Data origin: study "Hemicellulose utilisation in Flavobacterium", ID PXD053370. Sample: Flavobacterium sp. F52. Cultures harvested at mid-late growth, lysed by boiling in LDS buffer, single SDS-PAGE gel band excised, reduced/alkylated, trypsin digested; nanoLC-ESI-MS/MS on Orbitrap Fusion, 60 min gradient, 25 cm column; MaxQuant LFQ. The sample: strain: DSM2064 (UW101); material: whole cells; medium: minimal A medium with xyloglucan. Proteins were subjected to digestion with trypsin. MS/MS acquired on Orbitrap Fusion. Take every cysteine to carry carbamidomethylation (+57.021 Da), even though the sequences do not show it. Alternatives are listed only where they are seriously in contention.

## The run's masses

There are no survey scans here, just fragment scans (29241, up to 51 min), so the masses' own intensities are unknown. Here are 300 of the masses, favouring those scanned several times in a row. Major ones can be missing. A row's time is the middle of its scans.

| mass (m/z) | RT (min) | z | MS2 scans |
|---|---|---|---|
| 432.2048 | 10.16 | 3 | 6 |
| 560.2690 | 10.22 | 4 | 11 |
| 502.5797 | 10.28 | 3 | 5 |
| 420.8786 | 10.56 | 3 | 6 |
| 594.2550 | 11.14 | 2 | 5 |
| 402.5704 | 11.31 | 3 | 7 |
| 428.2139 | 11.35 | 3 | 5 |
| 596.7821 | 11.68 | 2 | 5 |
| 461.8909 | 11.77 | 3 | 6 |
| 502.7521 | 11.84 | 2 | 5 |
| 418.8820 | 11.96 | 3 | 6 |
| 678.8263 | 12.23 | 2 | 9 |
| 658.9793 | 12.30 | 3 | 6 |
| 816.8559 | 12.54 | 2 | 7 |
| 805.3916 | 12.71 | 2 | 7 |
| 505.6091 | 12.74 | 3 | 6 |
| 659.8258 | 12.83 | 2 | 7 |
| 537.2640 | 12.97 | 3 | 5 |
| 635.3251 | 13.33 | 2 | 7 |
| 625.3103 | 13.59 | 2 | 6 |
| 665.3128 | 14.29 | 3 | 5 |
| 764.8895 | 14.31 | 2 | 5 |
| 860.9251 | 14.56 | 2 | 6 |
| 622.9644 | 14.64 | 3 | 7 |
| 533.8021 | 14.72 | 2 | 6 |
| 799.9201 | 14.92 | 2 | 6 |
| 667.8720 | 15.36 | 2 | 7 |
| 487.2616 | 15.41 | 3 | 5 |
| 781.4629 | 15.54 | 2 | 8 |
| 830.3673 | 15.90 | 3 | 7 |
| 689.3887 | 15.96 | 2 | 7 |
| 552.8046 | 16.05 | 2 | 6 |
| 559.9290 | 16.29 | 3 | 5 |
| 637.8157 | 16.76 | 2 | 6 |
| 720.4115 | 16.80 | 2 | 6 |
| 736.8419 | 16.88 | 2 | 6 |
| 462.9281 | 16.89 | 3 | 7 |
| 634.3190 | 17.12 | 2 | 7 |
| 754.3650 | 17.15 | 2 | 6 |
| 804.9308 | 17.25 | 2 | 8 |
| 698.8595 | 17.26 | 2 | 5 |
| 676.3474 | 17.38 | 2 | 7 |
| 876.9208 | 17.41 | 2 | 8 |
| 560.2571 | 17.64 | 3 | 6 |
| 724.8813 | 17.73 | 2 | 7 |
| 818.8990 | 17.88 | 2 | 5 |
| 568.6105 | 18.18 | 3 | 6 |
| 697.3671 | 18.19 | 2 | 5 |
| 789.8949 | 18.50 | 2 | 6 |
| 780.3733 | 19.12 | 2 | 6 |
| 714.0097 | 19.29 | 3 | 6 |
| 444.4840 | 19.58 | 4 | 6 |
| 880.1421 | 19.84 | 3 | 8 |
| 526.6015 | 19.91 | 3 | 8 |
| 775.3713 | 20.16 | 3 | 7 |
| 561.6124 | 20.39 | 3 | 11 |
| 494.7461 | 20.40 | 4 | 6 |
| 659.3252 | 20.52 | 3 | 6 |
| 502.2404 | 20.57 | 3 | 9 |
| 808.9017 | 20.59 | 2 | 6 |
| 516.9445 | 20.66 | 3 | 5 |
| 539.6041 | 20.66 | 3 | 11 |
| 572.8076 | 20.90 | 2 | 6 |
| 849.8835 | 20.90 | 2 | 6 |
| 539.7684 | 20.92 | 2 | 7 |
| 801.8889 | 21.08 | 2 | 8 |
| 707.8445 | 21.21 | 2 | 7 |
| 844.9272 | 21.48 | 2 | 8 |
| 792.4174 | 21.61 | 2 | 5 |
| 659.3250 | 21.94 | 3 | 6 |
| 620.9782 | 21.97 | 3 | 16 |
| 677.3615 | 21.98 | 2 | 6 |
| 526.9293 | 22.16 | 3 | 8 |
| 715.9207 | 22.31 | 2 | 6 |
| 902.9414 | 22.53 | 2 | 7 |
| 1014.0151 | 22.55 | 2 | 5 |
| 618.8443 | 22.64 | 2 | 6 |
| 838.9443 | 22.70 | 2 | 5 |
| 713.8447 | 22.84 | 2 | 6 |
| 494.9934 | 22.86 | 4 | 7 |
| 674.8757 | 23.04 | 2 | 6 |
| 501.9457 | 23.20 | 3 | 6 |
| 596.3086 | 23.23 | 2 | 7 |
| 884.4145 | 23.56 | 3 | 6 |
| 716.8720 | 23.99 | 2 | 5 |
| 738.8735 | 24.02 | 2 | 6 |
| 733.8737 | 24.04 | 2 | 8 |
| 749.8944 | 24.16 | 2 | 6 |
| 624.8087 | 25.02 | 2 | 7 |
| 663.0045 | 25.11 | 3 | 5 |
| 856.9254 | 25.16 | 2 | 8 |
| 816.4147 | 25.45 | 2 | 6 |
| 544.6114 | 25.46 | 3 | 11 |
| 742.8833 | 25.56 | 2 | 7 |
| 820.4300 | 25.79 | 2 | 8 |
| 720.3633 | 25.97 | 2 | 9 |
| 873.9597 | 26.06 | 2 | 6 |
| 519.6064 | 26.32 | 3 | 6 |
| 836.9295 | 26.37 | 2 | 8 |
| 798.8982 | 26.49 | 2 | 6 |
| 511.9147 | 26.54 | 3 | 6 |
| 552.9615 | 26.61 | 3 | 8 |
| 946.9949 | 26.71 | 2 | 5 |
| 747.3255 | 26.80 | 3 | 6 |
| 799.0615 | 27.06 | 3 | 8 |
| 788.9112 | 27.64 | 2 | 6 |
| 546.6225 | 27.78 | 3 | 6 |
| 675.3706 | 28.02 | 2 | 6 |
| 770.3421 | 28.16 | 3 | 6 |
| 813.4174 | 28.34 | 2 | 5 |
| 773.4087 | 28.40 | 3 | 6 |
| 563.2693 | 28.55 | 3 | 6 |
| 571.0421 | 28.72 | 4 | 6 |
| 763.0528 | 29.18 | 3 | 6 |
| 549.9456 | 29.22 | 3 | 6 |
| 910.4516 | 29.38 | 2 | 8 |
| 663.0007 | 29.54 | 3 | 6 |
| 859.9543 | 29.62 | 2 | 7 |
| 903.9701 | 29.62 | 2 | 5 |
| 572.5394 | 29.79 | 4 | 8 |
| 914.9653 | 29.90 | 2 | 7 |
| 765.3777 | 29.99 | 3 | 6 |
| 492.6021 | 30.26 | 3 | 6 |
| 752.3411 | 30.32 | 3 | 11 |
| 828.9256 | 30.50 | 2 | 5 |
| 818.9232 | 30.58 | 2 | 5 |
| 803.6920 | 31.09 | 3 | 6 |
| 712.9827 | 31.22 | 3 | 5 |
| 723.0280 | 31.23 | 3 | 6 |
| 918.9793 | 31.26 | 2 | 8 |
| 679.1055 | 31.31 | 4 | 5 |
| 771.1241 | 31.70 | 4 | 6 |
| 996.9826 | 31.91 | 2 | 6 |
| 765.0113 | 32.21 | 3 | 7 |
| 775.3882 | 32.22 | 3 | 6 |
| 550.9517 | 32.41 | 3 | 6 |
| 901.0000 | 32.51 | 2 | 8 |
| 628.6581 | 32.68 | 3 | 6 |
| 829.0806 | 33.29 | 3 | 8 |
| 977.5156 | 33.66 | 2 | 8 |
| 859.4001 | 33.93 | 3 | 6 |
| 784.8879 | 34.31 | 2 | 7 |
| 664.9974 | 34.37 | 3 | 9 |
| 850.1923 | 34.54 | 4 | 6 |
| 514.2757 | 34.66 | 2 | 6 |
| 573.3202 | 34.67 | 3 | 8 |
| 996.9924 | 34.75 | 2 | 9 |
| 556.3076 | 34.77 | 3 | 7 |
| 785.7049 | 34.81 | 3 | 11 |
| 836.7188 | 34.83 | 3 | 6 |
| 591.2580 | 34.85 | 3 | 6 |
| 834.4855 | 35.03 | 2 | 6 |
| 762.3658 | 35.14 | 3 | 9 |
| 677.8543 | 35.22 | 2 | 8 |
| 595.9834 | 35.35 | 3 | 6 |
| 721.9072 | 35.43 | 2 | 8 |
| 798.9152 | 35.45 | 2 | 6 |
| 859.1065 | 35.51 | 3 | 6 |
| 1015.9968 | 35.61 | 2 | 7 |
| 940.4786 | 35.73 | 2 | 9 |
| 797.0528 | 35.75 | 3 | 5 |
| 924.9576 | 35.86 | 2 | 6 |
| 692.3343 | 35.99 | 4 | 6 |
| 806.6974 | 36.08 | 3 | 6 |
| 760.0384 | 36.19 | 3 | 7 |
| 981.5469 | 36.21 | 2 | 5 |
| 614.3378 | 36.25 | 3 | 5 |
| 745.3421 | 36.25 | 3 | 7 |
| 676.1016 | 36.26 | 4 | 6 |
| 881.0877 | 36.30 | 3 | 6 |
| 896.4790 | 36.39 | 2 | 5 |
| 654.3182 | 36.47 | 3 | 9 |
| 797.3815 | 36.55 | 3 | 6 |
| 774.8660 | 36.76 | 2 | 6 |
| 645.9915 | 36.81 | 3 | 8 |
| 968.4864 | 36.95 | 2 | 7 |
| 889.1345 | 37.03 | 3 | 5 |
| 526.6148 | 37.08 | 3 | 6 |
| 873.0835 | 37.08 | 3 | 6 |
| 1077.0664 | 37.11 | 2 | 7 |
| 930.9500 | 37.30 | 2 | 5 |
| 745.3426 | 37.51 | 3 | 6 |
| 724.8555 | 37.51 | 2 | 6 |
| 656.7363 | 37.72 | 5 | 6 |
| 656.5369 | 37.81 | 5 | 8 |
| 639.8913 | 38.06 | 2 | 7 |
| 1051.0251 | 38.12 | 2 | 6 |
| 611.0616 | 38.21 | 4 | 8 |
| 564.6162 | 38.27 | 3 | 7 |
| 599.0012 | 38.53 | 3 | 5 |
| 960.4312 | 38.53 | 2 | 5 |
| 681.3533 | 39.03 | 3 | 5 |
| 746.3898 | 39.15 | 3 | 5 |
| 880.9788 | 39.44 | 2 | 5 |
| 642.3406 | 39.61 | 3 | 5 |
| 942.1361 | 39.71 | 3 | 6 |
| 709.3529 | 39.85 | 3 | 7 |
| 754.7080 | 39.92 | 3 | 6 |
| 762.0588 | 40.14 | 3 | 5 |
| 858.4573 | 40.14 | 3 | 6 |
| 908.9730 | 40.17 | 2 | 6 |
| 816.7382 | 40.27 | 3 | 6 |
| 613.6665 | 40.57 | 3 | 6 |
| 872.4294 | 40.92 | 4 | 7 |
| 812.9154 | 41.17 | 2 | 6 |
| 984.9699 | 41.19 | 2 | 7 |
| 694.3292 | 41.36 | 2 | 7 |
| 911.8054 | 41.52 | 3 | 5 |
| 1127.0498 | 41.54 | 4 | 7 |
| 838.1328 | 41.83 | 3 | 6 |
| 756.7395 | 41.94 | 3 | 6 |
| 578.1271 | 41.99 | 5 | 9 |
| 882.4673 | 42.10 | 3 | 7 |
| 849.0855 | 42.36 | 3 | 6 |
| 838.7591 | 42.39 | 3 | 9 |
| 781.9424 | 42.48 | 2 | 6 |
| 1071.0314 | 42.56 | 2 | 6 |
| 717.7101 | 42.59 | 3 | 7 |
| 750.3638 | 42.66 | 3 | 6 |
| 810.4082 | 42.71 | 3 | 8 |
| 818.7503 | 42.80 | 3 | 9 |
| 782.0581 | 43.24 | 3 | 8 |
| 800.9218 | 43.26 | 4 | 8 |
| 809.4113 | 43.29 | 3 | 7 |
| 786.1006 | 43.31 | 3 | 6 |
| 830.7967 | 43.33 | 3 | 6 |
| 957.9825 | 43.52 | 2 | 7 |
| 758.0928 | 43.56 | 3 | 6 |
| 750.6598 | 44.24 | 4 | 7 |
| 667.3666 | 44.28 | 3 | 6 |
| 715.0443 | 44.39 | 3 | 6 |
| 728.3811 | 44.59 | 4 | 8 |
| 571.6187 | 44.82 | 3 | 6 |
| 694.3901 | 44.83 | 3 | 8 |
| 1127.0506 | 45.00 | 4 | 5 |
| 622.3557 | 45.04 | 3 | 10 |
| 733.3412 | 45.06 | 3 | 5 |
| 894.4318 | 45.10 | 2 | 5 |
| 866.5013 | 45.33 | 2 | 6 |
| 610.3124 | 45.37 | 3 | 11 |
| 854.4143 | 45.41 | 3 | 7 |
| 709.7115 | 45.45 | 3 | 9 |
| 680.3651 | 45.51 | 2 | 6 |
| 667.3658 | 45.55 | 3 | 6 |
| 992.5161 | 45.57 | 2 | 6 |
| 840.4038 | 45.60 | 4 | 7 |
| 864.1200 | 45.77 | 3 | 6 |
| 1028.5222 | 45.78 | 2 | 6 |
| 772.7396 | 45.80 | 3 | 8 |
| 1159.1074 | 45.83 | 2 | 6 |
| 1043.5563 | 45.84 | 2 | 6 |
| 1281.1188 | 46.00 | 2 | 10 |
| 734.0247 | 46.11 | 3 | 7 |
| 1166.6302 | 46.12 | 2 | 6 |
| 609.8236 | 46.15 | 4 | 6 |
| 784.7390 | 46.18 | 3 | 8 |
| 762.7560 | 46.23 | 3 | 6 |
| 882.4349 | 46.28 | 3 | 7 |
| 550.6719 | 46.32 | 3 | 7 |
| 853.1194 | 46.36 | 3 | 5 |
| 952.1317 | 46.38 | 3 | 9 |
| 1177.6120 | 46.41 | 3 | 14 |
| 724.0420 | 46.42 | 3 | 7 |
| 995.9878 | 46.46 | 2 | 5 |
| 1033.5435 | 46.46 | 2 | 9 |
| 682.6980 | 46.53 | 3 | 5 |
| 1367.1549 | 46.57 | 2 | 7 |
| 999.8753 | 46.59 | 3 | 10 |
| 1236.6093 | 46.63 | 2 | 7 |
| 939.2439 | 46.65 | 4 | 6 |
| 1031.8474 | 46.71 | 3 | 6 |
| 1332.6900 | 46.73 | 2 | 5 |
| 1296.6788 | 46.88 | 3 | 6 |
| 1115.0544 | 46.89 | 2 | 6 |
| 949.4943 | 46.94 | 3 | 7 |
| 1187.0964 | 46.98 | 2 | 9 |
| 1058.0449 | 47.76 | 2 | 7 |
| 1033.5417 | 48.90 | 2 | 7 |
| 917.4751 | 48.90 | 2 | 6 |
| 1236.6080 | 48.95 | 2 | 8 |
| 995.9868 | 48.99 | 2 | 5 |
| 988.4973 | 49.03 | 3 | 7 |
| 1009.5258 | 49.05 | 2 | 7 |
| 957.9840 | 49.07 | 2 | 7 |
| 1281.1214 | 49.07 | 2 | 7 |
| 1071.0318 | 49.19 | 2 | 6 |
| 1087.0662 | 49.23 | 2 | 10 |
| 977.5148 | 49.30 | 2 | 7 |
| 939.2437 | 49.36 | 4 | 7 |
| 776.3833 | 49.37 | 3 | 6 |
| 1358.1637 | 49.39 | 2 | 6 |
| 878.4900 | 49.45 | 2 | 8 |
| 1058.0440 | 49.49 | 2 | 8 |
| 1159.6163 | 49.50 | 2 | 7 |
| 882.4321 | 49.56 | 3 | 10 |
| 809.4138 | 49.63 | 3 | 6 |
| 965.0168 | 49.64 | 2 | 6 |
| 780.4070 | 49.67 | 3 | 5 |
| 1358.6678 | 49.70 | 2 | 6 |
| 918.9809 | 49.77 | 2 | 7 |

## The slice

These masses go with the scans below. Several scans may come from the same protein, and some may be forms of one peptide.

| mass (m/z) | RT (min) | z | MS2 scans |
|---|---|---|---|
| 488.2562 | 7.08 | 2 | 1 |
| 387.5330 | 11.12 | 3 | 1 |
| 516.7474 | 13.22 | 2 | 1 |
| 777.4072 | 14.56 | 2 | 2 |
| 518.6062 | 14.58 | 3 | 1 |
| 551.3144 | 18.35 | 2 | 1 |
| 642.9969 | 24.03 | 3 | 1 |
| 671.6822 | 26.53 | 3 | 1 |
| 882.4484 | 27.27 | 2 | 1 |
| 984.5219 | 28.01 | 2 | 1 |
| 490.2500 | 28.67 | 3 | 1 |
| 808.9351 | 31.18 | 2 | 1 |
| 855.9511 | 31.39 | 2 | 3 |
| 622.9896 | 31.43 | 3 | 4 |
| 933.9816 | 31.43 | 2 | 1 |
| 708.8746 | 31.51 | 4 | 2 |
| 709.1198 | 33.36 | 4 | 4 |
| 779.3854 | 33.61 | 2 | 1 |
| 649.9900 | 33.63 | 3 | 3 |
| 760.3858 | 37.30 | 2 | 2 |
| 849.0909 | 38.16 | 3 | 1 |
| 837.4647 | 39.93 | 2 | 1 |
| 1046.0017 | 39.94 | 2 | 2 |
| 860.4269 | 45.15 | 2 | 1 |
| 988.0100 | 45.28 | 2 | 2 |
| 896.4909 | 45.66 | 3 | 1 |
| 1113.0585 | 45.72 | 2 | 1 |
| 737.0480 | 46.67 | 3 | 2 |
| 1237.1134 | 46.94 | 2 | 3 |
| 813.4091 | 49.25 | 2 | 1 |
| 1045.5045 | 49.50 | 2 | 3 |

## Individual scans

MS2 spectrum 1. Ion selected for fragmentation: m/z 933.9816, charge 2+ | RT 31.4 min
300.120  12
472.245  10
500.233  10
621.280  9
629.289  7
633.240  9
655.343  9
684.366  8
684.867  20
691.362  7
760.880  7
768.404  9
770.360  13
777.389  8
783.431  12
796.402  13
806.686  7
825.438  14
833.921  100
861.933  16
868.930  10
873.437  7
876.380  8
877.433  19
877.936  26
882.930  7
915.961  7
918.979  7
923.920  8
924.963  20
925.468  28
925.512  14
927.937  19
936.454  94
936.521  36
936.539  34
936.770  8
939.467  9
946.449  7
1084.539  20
Annotation:
m/z 655.343: y5
m/z 770.360: y6
m/z 1084.539: y8
m/z 684.366: y11(2+)
m/z 833.921: y14(2+)
m/z 877.433: y15(2+)
m/z 500.233: b5
m/z 783.431: b8
m/z 796.402: b14(2+)
m/z 868.930: y15-NH3(2+)
m/z 924.963: p-H2O(2+)
m/z 925.468: p-NH3(2+)
m/z 300.120: int. PSD
m/z 877.936: y15(2+) iso1
Interpretation: ISPSDLGIWKDEHIEK
Conf.: strong
Protein: NADPH dehydrogenase (namA, A0AAC9GIT8, Flavobacterium anhuiense)

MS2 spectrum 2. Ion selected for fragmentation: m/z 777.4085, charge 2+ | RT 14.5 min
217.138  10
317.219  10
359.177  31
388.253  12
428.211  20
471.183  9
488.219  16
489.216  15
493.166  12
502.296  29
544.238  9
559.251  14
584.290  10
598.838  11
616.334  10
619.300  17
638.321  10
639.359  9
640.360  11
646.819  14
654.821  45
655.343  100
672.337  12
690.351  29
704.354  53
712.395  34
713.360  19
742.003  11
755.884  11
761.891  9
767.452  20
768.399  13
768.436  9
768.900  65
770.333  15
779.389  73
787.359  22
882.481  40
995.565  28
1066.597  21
Annotation:
m/z 317.219: y3
m/z 388.253: y4
m/z 502.296: y5
m/z 639.359: y6
m/z 767.452: y7
m/z 882.481: y8
m/z 995.565: y9
m/z 1066.597: y10
m/z 655.343: y12(2+)
m/z 359.177: b3
m/z 488.219: b4
m/z 559.251: b5
m/z 672.337: b6
m/z 787.359: b7
m/z 619.300: b11(2+)
m/z 654.821: b12(2+)
m/z 704.354: b13(2+)
m/z 471.183: b4-NH3
m/z 770.333: b7-NH3
m/z 217.138: a2
m/z 768.399: p-H2O(2+)
m/z 768.900: p-NH3(2+)
m/z 428.211: int. INEA
Interpretation: MINEALDKHNAAVK
Conf.: very strong

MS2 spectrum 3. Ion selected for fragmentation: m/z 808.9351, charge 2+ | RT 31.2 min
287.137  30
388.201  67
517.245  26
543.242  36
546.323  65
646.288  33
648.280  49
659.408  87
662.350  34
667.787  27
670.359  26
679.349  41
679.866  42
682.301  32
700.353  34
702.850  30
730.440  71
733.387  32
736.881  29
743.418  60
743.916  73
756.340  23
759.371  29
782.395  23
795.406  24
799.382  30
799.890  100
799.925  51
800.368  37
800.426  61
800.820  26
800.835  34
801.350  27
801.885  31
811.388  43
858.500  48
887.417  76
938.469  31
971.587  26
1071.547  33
Annotation:
m/z 546.323: y5
m/z 659.408: y6
m/z 730.440: y7
m/z 858.500: y8
m/z 971.587: y9
m/z 743.418: y13(2+)
m/z 388.201: b3
m/z 517.245: b4
m/z 646.288: b5
m/z 759.371: b6
m/z 887.417: b7
m/z 1071.547: b9
m/z 679.349: b12(2+)
m/z 670.359: y12-H2O(2+)
m/z 799.925: p-H2O(2+)
m/z 800.426: p-NH3(2+)
m/z 287.137: int. ASQ
m/z 743.916: y13(2+) iso1
Interpretation: MKQEELQAIASQLK
Conf.: very strong
Protein: Methyltransferase domain-containing protein (SAMN02927916_0417, A0ABY0L7X5, Flavobacterium anhuiense)

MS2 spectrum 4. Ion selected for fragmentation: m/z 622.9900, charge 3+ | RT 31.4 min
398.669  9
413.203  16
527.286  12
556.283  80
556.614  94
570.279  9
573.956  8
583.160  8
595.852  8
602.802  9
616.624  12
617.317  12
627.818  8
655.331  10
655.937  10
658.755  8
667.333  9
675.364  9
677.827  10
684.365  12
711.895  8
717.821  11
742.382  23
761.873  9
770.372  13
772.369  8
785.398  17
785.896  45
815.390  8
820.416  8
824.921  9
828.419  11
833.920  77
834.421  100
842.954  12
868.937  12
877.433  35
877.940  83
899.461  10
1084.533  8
The same neutral mass as scan 1, at another charge and at about the same time. Shared peaks include that scan's y5, y6, y8, y11(2+), y14(2+) and y15(2+).
Annotation:
m/z 655.331: y5
m/z 770.372: y6
m/z 1084.533: y8
m/z 627.818: y10(2+)
m/z 684.365: y11(2+)
m/z 785.398: y13(2+)
m/z 833.920: y14(2+)
m/z 556.283: y14(3+)
m/z 877.433: y15(2+)
m/z 675.364: y11-H2O(2+)
m/z 824.921: y14-H2O(2+)
m/z 868.937: y15-NH3(2+)
m/z 617.317: p-NH3(3+)
m/z 413.203: int. PSDL
m/z 556.614: y14(3+) iso1
m/z 834.421: y14(2+) iso1
Interpretation: ISPSDLGIWKDEHIEK
Conf.: very strong
Protein: NADPH dehydrogenase (namA, A0AAC9GIT8, Flavobacterium anhuiense)

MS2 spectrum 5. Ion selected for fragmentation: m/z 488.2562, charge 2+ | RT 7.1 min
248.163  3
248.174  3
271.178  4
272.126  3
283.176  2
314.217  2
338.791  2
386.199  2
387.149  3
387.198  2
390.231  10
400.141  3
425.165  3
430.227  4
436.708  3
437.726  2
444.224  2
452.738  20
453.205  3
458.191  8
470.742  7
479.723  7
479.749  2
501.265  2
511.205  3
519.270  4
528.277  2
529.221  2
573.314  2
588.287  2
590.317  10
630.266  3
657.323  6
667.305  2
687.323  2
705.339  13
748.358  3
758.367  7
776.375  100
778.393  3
Annotation:
m/z 248.163: y2
m/z 390.231: y4
m/z 519.270: y5
m/z 590.317: y6
m/z 705.339: y7
m/z 776.375: y8
m/z 452.738: y9(2+)
m/z 271.178: b3
m/z 386.199: b4
m/z 657.323: b7
m/z 501.265: y5-H2O
m/z 687.323: y7-H2O
m/z 758.367: y8-H2O
m/z 444.224: y9-NH3(2+)
m/z 479.749: p-NH3(2+)
m/z 272.126: int. AEA
m/z 387.149: int. ADAE
Interpretation: AKADAEAATK
Conf.: very strong

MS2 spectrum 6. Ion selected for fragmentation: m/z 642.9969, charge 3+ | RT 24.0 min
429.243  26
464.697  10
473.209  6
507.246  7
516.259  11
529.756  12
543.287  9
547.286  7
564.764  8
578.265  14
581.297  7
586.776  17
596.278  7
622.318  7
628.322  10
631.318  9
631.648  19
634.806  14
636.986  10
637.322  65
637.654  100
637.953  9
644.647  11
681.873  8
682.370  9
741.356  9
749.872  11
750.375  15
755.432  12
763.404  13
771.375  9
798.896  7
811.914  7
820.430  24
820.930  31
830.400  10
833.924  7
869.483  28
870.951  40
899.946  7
Annotation:
m/z 429.243: y4
m/z 543.287: y5
m/z 755.432: y7
m/z 869.483: y8
m/z 681.873: y12(2+)
m/z 763.404: y13(2+)
m/z 820.430: y14(2+)
m/z 547.286: y14(3+)
m/z 870.951: y15(2+)
m/z 473.209: b7(2+)
m/z 529.756: b8(2+)
m/z 586.776: b9(2+)
m/z 749.872: b12(2+)
m/z 833.924: b14(2+)
m/z 811.914: y14-NH3(2+)
m/z 464.697: b7-NH3(2+)
m/z 578.265: b9-NH3(2+)
m/z 634.806: b10-NH3(2+)
m/z 741.356: b12-NH3(2+)
m/z 636.986: p-H2O(3+)
m/z 637.322: p-NH3(3+)
m/z 637.654: p-NH3(3+) iso1
m/z 682.370: y12(2+) iso1
m/z 750.375: b12(2+) iso1
m/z 820.930: y14(2+) iso1
Interpretation: WTNYKDHINLVNPANK
Conf.: very strong
Protein: succinate dehydrogenase (NU08_1659, A0A444W0D3, Flavobacterium anhuiense)

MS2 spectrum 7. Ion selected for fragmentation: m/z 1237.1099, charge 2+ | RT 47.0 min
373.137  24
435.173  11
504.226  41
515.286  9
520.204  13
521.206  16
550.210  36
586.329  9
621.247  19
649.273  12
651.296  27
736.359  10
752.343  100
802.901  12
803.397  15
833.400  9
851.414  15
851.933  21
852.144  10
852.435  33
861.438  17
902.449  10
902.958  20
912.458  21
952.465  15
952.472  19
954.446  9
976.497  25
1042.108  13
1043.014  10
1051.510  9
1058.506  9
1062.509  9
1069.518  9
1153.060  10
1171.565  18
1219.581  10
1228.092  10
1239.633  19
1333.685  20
Annotation: nothing assigned
Interpretation: unidentified
A peptide near this m/z would explain some peaks: FVITATGGQTDQISTTVTFDADAI, charge 2, m/z 1236.60; its peaks: y5 504.226, y6 651.296, y7 752.343, y8 851.414, y9 952.465

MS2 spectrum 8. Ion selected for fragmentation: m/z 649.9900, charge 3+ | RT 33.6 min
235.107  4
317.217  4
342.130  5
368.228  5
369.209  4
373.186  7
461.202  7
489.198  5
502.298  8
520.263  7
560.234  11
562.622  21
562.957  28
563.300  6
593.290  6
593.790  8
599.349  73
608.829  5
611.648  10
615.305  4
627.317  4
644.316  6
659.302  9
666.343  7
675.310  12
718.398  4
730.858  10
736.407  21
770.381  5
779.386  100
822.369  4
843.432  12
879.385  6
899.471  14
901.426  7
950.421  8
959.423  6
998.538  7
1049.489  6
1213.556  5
Annotation:
m/z 317.217: y3
m/z 502.298: y6
m/z 599.349: y7
m/z 736.407: y8
m/z 899.471: y9
m/z 998.538: y10
m/z 608.829: y12(2+)
m/z 666.343: y13(2+)
m/z 730.858: y14(2+)
m/z 779.386: y15(2+)
m/z 843.432: y16(2+)
m/z 562.622: y16(3+)
m/z 611.648: y17(3+)
m/z 879.385: b7
m/z 950.421: b8
m/z 1049.489: b9
m/z 675.310: b11(2+)
m/z 901.426: b17(2+)
m/z 770.381: y15-H2O(2+)
m/z 373.186: b3-H2O
m/z 235.107: a2
m/z 644.316: p-NH3(3+)
m/z 342.130: int. PED
m/z 489.198: int. PEDF
m/z 560.234: int. PEDFA
m/z 659.302: int. PEDFAV
m/z 562.957: y16(3+) iso1
Interpretation: DFKPEDFAVYHPGGALGK
Conf.: very strong
Protein: KpsF/GutQ family protein (NU08_3020, A0A444VWB2, Flavobacterium anhuiense)

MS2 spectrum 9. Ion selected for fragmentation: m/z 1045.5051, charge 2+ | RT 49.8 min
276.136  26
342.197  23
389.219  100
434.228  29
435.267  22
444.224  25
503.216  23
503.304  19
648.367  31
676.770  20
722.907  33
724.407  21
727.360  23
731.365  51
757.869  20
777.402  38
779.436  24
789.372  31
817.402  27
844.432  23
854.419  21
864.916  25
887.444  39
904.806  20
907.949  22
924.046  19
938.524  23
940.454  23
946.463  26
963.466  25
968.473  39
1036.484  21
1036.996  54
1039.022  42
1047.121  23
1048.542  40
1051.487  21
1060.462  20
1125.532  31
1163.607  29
Annotation:
m/z 434.228: y4
m/z 648.367: y6
m/z 777.402: y7
m/z 940.454: y8
m/z 1125.532: y10
m/z 907.949: y16(2+)
m/z 276.136: b2
m/z 389.219: b3
m/z 731.365: b6
m/z 963.466: y17-NH3(2+)
m/z 1036.484: p-H2O(2+)
m/z 1036.996: p-NH3(2+)
Interpretation: FQLINDYAANYETLTDAK
Conf.: strong
Protein: OmpH family outer membrane protein (NU08_0367, A0A444W4X9, Flavobacterium anhuiense)

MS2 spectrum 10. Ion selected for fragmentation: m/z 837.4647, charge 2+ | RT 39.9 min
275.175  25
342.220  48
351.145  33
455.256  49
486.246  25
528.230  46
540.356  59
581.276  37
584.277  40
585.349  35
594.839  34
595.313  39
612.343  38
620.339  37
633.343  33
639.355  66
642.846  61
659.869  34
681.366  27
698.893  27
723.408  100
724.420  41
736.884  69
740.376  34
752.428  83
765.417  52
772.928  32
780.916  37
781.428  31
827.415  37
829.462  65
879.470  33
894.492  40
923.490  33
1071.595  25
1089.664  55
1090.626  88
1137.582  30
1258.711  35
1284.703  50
Annotation:
m/z 639.355: y5
m/z 752.428: y6
m/z 594.839: y10(2+)
m/z 723.408: y12(2+)
m/z 780.916: y13(2+)
m/z 486.246: b4
m/z 698.893: b12(2+)
m/z 1071.595: y9-H2O
m/z 633.343: b11-H2O(2+)
Interpretation: IDKEVSHIIFTIMK
Conf.: strong

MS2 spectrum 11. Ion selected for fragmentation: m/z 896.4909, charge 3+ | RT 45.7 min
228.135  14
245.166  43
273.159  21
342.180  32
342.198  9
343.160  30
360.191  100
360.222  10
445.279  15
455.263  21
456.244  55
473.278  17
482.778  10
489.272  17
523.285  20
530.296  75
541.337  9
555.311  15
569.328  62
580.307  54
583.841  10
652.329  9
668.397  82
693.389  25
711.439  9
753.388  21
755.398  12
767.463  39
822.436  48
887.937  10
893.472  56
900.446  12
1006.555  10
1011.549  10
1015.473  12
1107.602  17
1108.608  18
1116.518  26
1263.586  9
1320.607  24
Annotation:
m/z 360.222: y3
m/z 523.285: y4
m/z 580.307: y5
m/z 693.389: y6
m/z 822.436: y7
m/z 893.472: y8
m/z 1006.555: y9
m/z 1107.602: y10
m/z 228.135: b2
m/z 343.160: b3
m/z 456.244: b4
m/z 569.328: b5
m/z 668.397: b6
m/z 767.463: b7
m/z 541.337: a5
m/z 342.198: int. LDI
m/z 1108.608: y10 iso1
Interpretation: NLDIIVVGTGLAGGSAAATLAELGYNVK
Conf.: very strong
Protein: succinate dehydrogenase (NU08_1659, A0A444W0D3, Flavobacterium anhuiense)

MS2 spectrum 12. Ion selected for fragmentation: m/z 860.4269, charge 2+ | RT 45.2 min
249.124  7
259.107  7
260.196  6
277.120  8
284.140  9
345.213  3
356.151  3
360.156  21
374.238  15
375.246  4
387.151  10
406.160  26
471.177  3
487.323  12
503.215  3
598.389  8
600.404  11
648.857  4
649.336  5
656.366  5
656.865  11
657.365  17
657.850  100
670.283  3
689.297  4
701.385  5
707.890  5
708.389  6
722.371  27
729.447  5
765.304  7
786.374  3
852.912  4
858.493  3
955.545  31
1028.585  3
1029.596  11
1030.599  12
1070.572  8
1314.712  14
Annotation:
m/z 260.196: y2
m/z 374.238: y3
m/z 487.323: y4
m/z 600.404: y5
m/z 729.447: y6
m/z 858.493: y7
m/z 955.545: y8
m/z 1070.572: y9
m/z 657.850: y11(2+)
m/z 722.371: y12(2+)
m/z 277.120: b2
m/z 406.160: b3
m/z 503.215: b4
m/z 765.304: b6
m/z 649.336: y11-NH3(2+)
m/z 259.107: b2-H2O
m/z 786.374: b13-NH3(2+)
m/z 249.124: a2
m/z 360.156: int. PFD
Interpretation: EFEPFDPEELINKL
Conf.: very strong

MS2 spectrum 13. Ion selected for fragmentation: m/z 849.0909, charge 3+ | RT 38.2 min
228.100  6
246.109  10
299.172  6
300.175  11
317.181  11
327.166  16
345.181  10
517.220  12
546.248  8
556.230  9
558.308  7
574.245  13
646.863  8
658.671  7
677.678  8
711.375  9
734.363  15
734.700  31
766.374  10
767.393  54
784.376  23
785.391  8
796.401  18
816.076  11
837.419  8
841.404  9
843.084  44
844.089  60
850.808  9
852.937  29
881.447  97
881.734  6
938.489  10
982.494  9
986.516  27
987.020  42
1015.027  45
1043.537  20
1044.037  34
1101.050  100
Annotation:
m/z 646.863: y11(2+)
m/z 711.375: y12(2+)
m/z 852.937: y15(2+)
m/z 881.447: y16(2+)
m/z 986.516: y18(2+)
m/z 1015.027: y19(2+)
m/z 1043.537: y20(2+)
m/z 1101.050: y21(2+)
m/z 796.401: y23(3+)
m/z 246.109: b3
m/z 517.220: b6
m/z 574.245: b7
m/z 784.376: b9
m/z 841.404: b10
m/z 558.308: y5-NH3
m/z 767.393: y13-NH3(2+)
m/z 228.100: b3-H2O
m/z 327.166: b4-H2O
m/z 556.230: b7-H2O
m/z 766.374: b9-H2O
m/z 546.248: a7
m/z 843.084: p-H2O(3+)
m/z 987.020: y18(2+) iso1
m/z 1044.037: y20(2+) iso1
Interpretation: TGSVN[+0.9840]GGPIGPGEELYEGVRPGVFR
Conf.: strong

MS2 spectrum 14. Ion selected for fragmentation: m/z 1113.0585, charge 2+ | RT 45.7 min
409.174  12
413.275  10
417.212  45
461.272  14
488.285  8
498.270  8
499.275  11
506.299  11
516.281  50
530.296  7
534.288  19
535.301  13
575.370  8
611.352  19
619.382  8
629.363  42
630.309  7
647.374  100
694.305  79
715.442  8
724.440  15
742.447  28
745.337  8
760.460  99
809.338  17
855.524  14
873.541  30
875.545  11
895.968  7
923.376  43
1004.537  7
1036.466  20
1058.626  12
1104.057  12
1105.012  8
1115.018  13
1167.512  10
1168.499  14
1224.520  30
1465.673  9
Annotation:
m/z 409.174: y3
m/z 694.305: y6
m/z 809.338: y7
m/z 923.376: y8
m/z 1036.466: y9
m/z 1167.512: y10
m/z 1224.520: y11
m/z 1465.673: y13
m/z 895.968: y16(2+)
m/z 534.288: b5
m/z 647.374: b6
m/z 760.460: b7
m/z 873.541: b8
m/z 1058.626: b10
m/z 630.309: y6-CH4SO
m/z 745.337: y7-CH4SO
m/z 417.212: b4-H2O
m/z 516.281: b5-H2O
m/z 629.363: b6-H2O
m/z 742.447: b7-H2O
m/z 855.524: b8-H2O
m/z 506.299: a5
m/z 619.382: a6
m/z 1104.057: p-H2O(2+)
m/z 413.275: int. ISVL
Interpretation: SFISVLILQGMINDPSTDM[+15.9949]K
Conf.: very strong

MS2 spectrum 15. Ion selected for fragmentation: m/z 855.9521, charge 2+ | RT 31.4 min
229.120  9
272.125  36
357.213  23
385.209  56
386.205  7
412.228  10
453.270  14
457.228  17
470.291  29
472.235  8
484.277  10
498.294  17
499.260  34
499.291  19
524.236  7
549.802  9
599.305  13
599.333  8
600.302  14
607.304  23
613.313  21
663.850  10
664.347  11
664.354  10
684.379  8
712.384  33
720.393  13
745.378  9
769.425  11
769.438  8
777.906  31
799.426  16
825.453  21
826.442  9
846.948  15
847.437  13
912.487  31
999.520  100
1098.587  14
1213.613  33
Annotation:
m/z 412.228: y3
m/z 499.260: y4
m/z 825.453: y8
m/z 912.487: y9
m/z 999.520: y10
m/z 1098.587: y11
m/z 549.802: y11(2+)
m/z 1213.613: y12
m/z 607.304: y12(2+)
m/z 663.850: y13(2+)
m/z 720.393: y14(2+)
m/z 777.906: y15(2+)
m/z 272.125: b3
m/z 385.209: b4
m/z 498.294: b5
m/z 613.313: b6
m/z 712.384: b7
m/z 799.426: b8
m/z 357.213: a4
m/z 846.948: p-H2O(2+)
m/z 847.437: p-NH3(2+)
m/z 457.228: int. DLID
m/z 664.347: y13(2+) iso1
m/z 664.354: y13(2+) iso1
Interpretation: GVDLIDVSSGGLVSHQK
Conf.: very strong
Protein: NADPH dehydrogenase (namA, A0AAC9GIT8, Flavobacterium anhuiense)

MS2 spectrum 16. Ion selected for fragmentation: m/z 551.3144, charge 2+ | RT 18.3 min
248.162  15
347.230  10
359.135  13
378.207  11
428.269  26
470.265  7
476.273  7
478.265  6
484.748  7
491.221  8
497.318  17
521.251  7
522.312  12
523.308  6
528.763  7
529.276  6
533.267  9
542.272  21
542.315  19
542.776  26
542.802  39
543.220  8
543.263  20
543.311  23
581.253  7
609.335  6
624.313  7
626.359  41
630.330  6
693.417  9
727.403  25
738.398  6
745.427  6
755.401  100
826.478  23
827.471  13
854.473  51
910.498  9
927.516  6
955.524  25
Annotation:
m/z 248.162: y2
m/z 347.230: y3
m/z 476.273: y4
m/z 497.318: b4
m/z 626.359: b5
m/z 755.401: b6
m/z 378.207: b6(2+)
m/z 854.473: b7
m/z 955.524: b8
m/z 478.265: b8(2+)
m/z 927.516: y8-H2O
m/z 609.335: b5-NH3
m/z 826.478: a7
m/z 542.315: p-H2O(2+)
m/z 542.802: p-NH3(2+)
m/z 470.265: int. INLE
Interpretation: RINLEEVTK
Conf.: very strong

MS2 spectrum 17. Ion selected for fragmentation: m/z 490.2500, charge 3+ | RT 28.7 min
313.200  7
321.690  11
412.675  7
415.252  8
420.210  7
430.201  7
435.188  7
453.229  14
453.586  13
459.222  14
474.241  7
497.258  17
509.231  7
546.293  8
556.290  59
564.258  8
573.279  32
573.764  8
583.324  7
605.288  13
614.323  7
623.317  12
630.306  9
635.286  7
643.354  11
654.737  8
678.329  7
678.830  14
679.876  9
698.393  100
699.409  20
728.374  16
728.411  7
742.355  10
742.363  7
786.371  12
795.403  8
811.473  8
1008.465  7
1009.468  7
Annotation:
m/z 497.258: y4
m/z 742.355: y6
m/z 420.210: y11(3+)
m/z 678.329: y12(2+)
m/z 614.323: b6
Interpretation: LPFAQGLNMAHNR
Conf.: strong
Protein: Activator of Hsp90 ATPase homologue 1/2-like C-terminal domain-containing protein (BB050_03743, A0AAC9D5A1, Flavobacterium anhuiense)

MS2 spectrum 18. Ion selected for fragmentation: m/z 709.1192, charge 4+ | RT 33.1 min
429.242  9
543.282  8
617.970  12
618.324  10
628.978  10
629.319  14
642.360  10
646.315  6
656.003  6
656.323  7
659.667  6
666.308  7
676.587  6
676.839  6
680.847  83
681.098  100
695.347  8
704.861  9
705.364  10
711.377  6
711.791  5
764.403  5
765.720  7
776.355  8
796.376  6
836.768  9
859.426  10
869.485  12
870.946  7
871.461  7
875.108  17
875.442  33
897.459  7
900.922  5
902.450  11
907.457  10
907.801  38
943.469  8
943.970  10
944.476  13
Against scan 6, the neutral mass is about 906.48 Da heavier. Recurring here: that scan's y4, y5, y8 and y15(2+).
Annotation:
m/z 429.242: y4
m/z 543.282: y5
m/z 642.360: y6
m/z 869.485: y8
m/z 870.946: y15(2+)
m/z 836.768: y22(3+)
m/z 875.108: y23(3+)
m/z 907.457: y24(3+)
m/z 680.847: y24(4+)
m/z 617.970: b16(3+)
m/z 764.403: b20(3+)
m/z 646.315: b12-NH3(2+)
m/z 704.861: p-NH3(4+)
m/z 711.377: int. PIADKW
m/z 681.098: y24(4+) iso1
m/z 875.442: y23(3+) iso1
Interpretation: IPN[+0.9840]GPIADKWTNYKDHINLVNPANK
Conf.: weak
Protein: succinate dehydrogenase (NU08_1659, A0A444W0D3, Flavobacterium anhuiense), if the peptide is right

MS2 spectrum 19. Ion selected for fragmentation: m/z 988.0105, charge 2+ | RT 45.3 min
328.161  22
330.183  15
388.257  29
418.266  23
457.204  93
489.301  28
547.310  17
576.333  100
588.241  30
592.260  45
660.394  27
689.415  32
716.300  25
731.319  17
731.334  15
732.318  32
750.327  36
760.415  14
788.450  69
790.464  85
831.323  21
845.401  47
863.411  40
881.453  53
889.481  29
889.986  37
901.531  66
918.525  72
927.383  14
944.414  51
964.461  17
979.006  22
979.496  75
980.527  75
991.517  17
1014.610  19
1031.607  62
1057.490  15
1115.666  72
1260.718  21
Annotation:
m/z 388.257: y3
m/z 489.301: y4
m/z 576.333: y5
m/z 689.415: y6
m/z 790.464: y7
m/z 918.525: y8
m/z 1031.607: y9
m/z 881.453: y15(2+)
m/z 328.161: b3
m/z 457.204: b4
m/z 588.241: b5
m/z 716.300: b6
m/z 831.323: b7
m/z 944.414: b8
m/z 1057.490: b9
m/z 927.383: b8-NH3
m/z 979.006: p-H2O(2+)
m/z 979.496: p-NH3(2+)
Interpretation: NVNEMQDILQTLSTLQK
Conf.: very strong

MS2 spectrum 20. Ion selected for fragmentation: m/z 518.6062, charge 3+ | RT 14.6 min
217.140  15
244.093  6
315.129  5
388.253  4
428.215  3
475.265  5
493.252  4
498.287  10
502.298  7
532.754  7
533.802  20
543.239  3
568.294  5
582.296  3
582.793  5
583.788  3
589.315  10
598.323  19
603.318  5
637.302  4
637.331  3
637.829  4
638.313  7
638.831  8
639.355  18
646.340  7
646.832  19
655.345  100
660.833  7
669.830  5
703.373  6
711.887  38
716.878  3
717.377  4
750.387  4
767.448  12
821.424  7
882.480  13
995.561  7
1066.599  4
The same neutral mass as scan 2, in a different charge state and at about the same time. Shared peaks include scan 2's y4, y5, y6, y7, y8, y9, y10 and y12(2+).
Annotation:
m/z 388.253: y4
m/z 502.298: y5
m/z 639.355: y6
m/z 767.448: y7
m/z 882.480: y8
m/z 995.561: y9
m/z 498.287: y9(2+)
m/z 1066.599: y10
m/z 533.802: y10(2+)
m/z 598.323: y11(2+)
m/z 655.345: y12(2+)
m/z 711.887: y13(2+)
m/z 583.788: b10(2+)
m/z 589.315: y11-H2O(2+)
m/z 646.340: y12-H2O(2+)
m/z 646.832: y12-NH3(2+)
m/z 703.373: y13-NH3(2+)
m/z 244.093: int. NE
m/z 315.129: int. NEA
m/z 428.215: int. INEA
Interpretation: MINEALDKHNAAVK
Conf.: very strong

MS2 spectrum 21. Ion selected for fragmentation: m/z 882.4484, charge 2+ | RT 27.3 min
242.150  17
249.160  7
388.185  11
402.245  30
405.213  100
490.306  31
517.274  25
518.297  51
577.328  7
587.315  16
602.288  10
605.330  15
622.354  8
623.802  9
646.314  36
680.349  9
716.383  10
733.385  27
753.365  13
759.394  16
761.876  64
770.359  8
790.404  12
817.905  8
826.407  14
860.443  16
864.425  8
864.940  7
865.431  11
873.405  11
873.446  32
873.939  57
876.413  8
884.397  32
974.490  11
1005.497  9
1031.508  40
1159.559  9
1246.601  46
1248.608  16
Annotation:
m/z 402.245: y3
m/z 517.274: y4
m/z 646.314: y5
m/z 759.394: y6
m/z 860.443: y7
m/z 974.490: y8
m/z 1031.508: y9
m/z 1159.559: y10
m/z 1246.601: y11
m/z 623.802: y11(2+)
m/z 680.349: y12(2+)
m/z 761.876: y13(2+)
m/z 242.150: b2
m/z 405.213: b3
m/z 518.297: b4
m/z 605.330: b5
m/z 733.385: b6
m/z 790.404: b7
m/z 1005.497: b9
m/z 753.365: y13-NH3(2+)
m/z 388.185: b3-NH3
m/z 587.315: b5-H2O
m/z 873.446: p-H2O(2+)
m/z 873.939: p-NH3(2+)
Interpretation: LQYISQGNTIEDQVR
Conf.: very strong

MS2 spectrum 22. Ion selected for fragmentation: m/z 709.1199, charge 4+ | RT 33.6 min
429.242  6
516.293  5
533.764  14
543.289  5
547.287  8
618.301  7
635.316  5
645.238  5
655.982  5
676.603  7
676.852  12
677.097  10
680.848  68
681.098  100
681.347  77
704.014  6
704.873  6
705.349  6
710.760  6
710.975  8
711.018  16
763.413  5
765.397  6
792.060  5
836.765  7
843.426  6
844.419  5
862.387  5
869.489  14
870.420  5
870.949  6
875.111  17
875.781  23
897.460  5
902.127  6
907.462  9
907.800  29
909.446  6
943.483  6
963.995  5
Relative to scan 6, the neutral mass is about 906.48 Da heavier. Recurring here: scan 6's y4, y5, y8, y13(2+) and y15(2+).
Annotation:
m/z 429.242: y4
m/z 543.289: y5
m/z 869.489: y8
m/z 763.413: y13(2+)
m/z 870.949: y15(2+)
m/z 963.995: y16(2+)
m/z 836.765: y22(3+)
m/z 875.111: y23(3+)
m/z 907.462: y24(3+)
m/z 680.848: y24(4+)
m/z 547.287: b10(2+)
m/z 704.873: p-NH3(4+)
m/z 681.098: y24(4+) iso1
m/z 681.347: y24(4+) iso2
Interpretation: IPN[+0.9840]GPIADKWTNYKDHINLVNPANK
Conf.: moderate
Protein: succinate dehydrogenase (NU08_1659, A0A444W0D3, Flavobacterium anhuiense), if the peptide is right

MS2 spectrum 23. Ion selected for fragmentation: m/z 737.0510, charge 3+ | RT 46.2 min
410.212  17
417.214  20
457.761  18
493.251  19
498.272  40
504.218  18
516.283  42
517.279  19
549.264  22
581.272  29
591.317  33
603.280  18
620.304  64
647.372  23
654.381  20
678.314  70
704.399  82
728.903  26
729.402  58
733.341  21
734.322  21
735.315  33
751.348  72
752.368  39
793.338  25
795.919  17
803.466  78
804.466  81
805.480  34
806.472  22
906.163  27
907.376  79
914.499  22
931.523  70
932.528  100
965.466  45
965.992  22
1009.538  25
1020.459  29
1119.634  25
Annotation:
m/z 678.314: y6
m/z 793.338: y7
m/z 907.376: y8
m/z 1020.459: y9
m/z 647.372: b6
m/z 417.214: b4-H2O
m/z 516.283: b5-H2O
Interpretation: SFISVLILQGMINDPSTDMK
Conf.: strong
Another precursor seems to contribute: ASIYNAMPIESVQVLVDVMK, charge 3, m/z 736.38; its peaks: b5 549.264, y5 591.317, b6 620.304, y6 704.399, y7 803.466, y8 931.523

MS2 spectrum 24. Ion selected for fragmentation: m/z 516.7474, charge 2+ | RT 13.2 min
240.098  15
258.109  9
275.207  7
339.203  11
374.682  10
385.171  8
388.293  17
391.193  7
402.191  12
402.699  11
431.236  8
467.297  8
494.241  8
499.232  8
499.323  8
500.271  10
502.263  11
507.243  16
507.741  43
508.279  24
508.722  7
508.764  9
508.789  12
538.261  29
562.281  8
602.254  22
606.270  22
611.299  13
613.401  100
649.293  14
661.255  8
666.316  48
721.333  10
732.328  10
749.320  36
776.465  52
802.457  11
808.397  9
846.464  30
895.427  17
Annotation:
m/z 431.236: y3
m/z 808.397: y6
m/z 895.427: y7
m/z 602.254: b5
m/z 749.320: b6
m/z 507.741: p-H2O(2+)
Interpretation: HSVDYFHK
Conf.: very strong
Protein: succinate dehydrogenase (NU08_1659, A0A444W0D3, Flavobacterium anhuiense)

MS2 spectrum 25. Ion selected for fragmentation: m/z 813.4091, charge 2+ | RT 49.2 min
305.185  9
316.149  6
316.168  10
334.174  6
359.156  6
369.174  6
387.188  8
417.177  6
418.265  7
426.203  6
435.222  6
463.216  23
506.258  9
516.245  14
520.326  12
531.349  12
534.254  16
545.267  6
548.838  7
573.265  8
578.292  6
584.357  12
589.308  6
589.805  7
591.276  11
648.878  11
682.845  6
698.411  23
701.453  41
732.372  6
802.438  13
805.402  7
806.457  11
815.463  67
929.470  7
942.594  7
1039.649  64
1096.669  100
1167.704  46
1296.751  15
Annotation:
m/z 359.156: b4
Interpretation: TGEAVYLDFAAAIER
Conf.: weak
Close rivals: TFTVSGSIRNEETGK - very weak
Another sequence also explains some of the peaks.
Protein: succinate dehydrogenase (NU08_1659, A0A444W0D3, Flavobacterium anhuiense), if the peptide is right

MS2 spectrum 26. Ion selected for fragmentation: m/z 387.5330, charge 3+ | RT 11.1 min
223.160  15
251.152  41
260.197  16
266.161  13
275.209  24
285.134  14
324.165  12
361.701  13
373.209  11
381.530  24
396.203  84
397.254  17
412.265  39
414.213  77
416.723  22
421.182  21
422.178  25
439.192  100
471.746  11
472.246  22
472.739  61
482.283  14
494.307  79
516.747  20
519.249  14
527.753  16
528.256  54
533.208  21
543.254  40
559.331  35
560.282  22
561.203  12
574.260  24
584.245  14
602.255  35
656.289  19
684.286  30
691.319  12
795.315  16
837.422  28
Annotation:
m/z 275.209: y2
m/z 412.265: y3
m/z 559.331: y4
m/z 361.701: y5(2+)
m/z 837.422: y6
m/z 324.165: b3
m/z 439.192: b4
m/z 602.255: b5
m/z 421.182: b4-H2O
m/z 584.245: b5-H2O
m/z 574.260: a5
m/z 381.530: p-H2O(3+)
Interpretation: HSVDYFHKK
Conf.: very strong
Protein: succinate dehydrogenase (NU08_1659, A0A444W0D3, Flavobacterium anhuiense)

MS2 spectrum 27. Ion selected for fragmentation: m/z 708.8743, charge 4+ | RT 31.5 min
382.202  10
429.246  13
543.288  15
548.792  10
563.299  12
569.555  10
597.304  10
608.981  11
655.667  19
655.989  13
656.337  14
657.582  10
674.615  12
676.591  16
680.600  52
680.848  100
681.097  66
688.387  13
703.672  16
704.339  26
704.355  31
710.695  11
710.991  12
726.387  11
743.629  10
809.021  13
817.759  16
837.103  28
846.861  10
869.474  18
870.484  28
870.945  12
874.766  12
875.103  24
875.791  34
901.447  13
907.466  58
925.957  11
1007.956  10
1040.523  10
Against scan 6, the neutral mass is about 905.50 Da heavier. Recurring here: scan 6's y4, y5, y8 and y15(2+). Shifted by that mass, divided by the ion's charge: that scan's b7(2+) to 925.957 (b16(2+) here).
Annotation:
m/z 429.246: y4
m/z 543.288: y5
m/z 869.474: y8
m/z 870.945: y15(2+)
m/z 817.759: y21(3+)
m/z 874.766: y23(3+)
m/z 656.337: y23(4+)
m/z 680.600: y24(4+)
m/z 382.202: b4
m/z 597.304: b11(2+)
m/z 925.957: b16(2+)
m/z 704.355: p-H2O(4+)
m/z 680.848: y24(4+) iso1
m/z 681.097: y24(4+) iso2
m/z 875.103: y23(3+) iso1
Interpretation: IPNGPIADKWTNYKDHINLVNPANK
Conf.: strong
Protein: succinate dehydrogenase (NU08_1659, A0A444W0D3, Flavobacterium anhuiense)

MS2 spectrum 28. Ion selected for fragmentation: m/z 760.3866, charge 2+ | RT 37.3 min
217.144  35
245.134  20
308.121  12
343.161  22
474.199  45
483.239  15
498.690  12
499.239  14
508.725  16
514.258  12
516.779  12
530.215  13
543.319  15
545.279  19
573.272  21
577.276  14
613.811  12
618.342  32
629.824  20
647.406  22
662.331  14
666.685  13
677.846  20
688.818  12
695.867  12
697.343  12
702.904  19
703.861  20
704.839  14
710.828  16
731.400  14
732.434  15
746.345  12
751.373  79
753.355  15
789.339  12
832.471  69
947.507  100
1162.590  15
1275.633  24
Annotation:
m/z 618.342: y6
m/z 832.471: y8
m/z 947.507: y9
m/z 1275.633: y12
m/z 474.199: b4
m/z 573.272: b5
m/z 789.339: b7
m/z 751.373: p-H2O(2+)
m/z 343.161: int. LND
Interpretation: MLNDVDTIADLTAK
Conf.: strong
Protein: KpsF/GutQ family protein (NU08_3020, A0A444VWB2, Flavobacterium anhuiense)

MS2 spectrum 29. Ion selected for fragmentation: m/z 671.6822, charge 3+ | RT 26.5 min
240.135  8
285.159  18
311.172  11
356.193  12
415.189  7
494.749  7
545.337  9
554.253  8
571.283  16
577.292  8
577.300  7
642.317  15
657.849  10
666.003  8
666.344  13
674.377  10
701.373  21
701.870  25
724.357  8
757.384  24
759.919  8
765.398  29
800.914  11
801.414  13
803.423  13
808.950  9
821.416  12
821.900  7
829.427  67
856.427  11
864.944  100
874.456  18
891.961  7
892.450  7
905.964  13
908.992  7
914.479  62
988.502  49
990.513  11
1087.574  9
Annotation:
m/z 545.337: y4
m/z 674.377: y5
m/z 803.423: y6
m/z 874.456: y7
m/z 988.502: y8
m/z 494.749: y8(2+)
m/z 1087.574: y9
m/z 657.849: y11(2+)
m/z 701.373: y12(2+)
m/z 765.398: y13(2+)
m/z 800.914: y14(2+)
m/z 829.427: y15(2+)
m/z 864.944: y16(2+)
m/z 914.479: y17(2+)
m/z 285.159: b3
m/z 356.193: b4
m/z 856.427: y16-NH3(2+)
m/z 905.964: y17-NH3(2+)
m/z 666.003: p-NH3(3+)
m/z 701.870: y12(2+) iso1
m/z 801.414: y14(2+) iso1
Interpretation: GQVAGAQSNLVNAEEELKR
Conf.: very strong

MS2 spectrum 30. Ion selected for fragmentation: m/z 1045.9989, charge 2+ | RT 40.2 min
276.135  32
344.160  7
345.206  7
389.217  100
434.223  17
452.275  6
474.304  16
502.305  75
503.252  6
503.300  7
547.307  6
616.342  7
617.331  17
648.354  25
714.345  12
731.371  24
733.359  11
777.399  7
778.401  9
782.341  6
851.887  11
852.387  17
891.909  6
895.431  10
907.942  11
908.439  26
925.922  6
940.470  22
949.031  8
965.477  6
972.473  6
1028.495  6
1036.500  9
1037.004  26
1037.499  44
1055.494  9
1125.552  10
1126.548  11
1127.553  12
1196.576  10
Annotation:
m/z 434.223: y4
m/z 547.307: y5
m/z 648.354: y6
m/z 777.399: y7
m/z 940.470: y8
m/z 1055.494: y9
m/z 1126.548: y10
m/z 851.887: y15(2+)
m/z 908.439: y16(2+)
m/z 972.473: y17(2+)
m/z 276.135: b2
m/z 389.217: b3
m/z 502.305: b4
m/z 616.342: b5
m/z 731.371: b6
m/z 965.477: b8
m/z 1036.500: b9
m/z 714.345: b6-NH3
m/z 474.304: a4
m/z 1037.004: p-H2O(2+)
m/z 1037.499: p-NH3(2+)
m/z 852.387: y15(2+) iso1
m/z 1127.553: y10 iso1
Interpretation: FQLLNDYAAN[+0.9840]YETLTDAK
Conf.: weak
Close rivals: FQLIN[+0.9840]DYAANYETLTDAK - very weak
Protein: OmpH family outer membrane protein (NU08_0367, A0A444W4X9, Flavobacterium anhuiense)

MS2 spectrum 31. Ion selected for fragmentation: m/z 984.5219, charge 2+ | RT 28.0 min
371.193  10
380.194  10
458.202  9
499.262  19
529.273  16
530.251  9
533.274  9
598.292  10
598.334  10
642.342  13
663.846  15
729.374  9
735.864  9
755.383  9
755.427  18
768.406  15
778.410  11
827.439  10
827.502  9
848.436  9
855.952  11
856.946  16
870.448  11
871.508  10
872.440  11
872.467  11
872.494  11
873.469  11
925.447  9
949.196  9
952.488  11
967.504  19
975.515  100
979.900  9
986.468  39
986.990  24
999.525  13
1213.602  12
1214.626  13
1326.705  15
Against scan 15, this peptide measures about 257.14 Da heavier. The peaks in common include that scan's y4, y10, y12 and y13(2+). Moved by the same mass: that scan's b4 to 642.342 (b6 here), b5 to 755.427 (b7 here), b6 to 870.448 (b8 here).
Annotation:
m/z 499.262: y4
m/z 598.334: y5
m/z 999.525: y10
m/z 1213.602: y12
m/z 1326.705: y13
m/z 663.846: y13(2+)
m/z 827.439: y16(2+)
m/z 855.952: y17(2+)
m/z 642.342: b6
m/z 755.427: b7
m/z 870.448: b8
m/z 952.488: b9-NH3
m/z 975.515: p-H2O(2+)
Interpretation: EKGVDLIDVSSGGLVSHQK
Conf.: strong
Protein: NADPH dehydrogenase (namA, A0AAC9GIT8, Flavobacterium anhuiense)

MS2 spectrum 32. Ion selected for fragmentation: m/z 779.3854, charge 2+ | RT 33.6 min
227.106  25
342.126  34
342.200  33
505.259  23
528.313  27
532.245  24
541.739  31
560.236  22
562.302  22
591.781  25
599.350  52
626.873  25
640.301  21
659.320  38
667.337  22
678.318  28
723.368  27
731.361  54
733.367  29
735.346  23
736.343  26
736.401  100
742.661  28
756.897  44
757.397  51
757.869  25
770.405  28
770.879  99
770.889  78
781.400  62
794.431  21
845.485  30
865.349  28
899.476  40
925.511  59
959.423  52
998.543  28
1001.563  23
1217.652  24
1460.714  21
Relative to scan 8, this peptide measures about 390.19 Da lighter. Recurring here: scan 8's y7, y8, y9 and y10. Shifted by that mass: scan 8's b8 to 560.236 (b5 here).
Annotation:
m/z 599.350: y7
m/z 736.401: y8
m/z 899.476: y9
m/z 998.543: y10
m/z 1460.714: y14
m/z 227.106: b2
m/z 342.126: b3
m/z 560.236: b5
m/z 959.423: b8
m/z 770.879: p-NH3(2+)
Interpretation: PEDFAVYHPGGALGK
Conf.: very strong
Protein: KpsF/GutQ family protein (NU08_3020, A0A444VWB2, Flavobacterium anhuiense)

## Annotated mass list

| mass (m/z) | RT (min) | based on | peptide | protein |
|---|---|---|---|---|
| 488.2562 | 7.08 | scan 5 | AKADAEAATK | - |
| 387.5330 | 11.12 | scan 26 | HSVDYFHKK | succinate dehydrogenase (A0A444W0D3) |
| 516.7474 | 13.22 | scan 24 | HSVDYFHK | succinate dehydrogenase (A0A444W0D3) |
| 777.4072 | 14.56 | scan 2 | MINEALDKHNAAVK | - |
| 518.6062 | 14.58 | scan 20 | MINEALDKHNAAVK | - |
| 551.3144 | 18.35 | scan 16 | RINLEEVTK | - |
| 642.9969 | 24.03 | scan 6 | WTNYKDHINLVNPANK | succinate dehydrogenase (A0A444W0D3) |
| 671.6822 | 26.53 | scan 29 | GQVAGAQSNLVNAEEELKR | - |
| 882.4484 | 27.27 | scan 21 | LQYISQGNTIEDQVR | - |
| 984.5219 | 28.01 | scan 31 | EKGVDLIDVSSGGLVSHQK | namA |
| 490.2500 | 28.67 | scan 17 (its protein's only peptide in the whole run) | LPFAQGLNMAHNR | Activator of Hsp90 ATPase homologue 1/2-like C-terminal domain-containing protein (A0AAC9D5A1) (rests on one peptide) |
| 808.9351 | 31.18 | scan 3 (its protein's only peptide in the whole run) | MKQEELQAIASQLK | Methyltransferase domain-containing protein (A0ABY0L7X5) (rests on one peptide) |
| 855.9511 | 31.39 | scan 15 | GVDLIDVSSGGLVSHQK | namA |
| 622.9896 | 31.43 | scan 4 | ISPSDLGIWKDEHIEK | namA |
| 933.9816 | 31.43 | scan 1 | ISPSDLGIWKDEHIEK | namA |
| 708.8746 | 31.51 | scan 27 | IPNGPIADKWTNYKDHINLVNPANK | succinate dehydrogenase (A0A444W0D3) |
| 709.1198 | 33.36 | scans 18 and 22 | IPN[+0.9840]GPIADKWTNYKDHINLVNPANK (uncertain) | succinate dehydrogenase (A0A444W0D3), if the peptide is right |
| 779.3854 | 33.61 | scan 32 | PEDFAVYHPGGALGK | KpsF/GutQ family protein (A0A444VWB2) |
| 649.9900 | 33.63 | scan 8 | DFKPEDFAVYHPGGALGK | KpsF/GutQ family protein (A0A444VWB2) |
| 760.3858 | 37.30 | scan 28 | MLNDVDTIADLTAK | KpsF/GutQ family protein (A0A444VWB2) |
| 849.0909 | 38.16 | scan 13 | TGSVN[+0.9840]GGPIGPGEELYEGVRPGVFR | - |
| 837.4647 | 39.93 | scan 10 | IDKEVSHIIFTIMK | - |
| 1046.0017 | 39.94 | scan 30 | FQLLNDYAAN[+0.9840]YETLTDAK (site uncertain) | OmpH family outer membrane protein (A0A444W4X9) |
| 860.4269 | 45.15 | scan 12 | EFEPFDPEELINKL | - |
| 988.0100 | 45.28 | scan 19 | NVNEMQDILQTLSTLQK | - |
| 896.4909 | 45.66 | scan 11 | NLDIIVVGTGLAGGSAAATLAELGYNVK | succinate dehydrogenase (A0A444W0D3) |
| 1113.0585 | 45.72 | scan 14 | SFISVLILQGMINDPSTDM[+15.9949]K | - |
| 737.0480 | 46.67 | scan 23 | SFISVLILQGMINDPSTDMK | - |
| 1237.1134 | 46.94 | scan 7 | unlabelled | - |
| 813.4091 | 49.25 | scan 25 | TGEAVYLDFAAAIER (uncertain) | succinate dehydrogenase (A0A444W0D3), if the peptide is right |
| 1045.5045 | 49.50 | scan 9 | FQLINDYAANYETLTDAK | OmpH family outer membrane protein (A0A444W4X9) |

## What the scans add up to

- Scans 1, 4, 15 and 31: 3 peptides of NADPH dehydrogenase (namA, A0AAC9GIT8, Flavobacterium anhuiense). These scans cover residues 67-82 and 256-274 of its 356 residues.
- Scans 6, 11, 24, 26 and 27: 5 peptides of succinate dehydrogenase (NU08_1659, A0A444W0D3, Flavobacterium anhuiense). These scans cover residues 7-31, 33-60 and 525-533 of its 666 residues. Scans 18, 22 and 25 may belong here too.
- Scans 8, 28 and 32: 3 peptides of KpsF/GutQ family protein (NU08_3020, A0A444VWB2, Flavobacterium anhuiense). These scans cover residues 178-195 and 254-267 of its 321 residues.
- Scans 9 and 30: 2 peptides of OmpH family outer membrane protein (NU08_0367, A0A444W4X9, Flavobacterium anhuiense). These scans cover residues 75-92 of its 163 residues.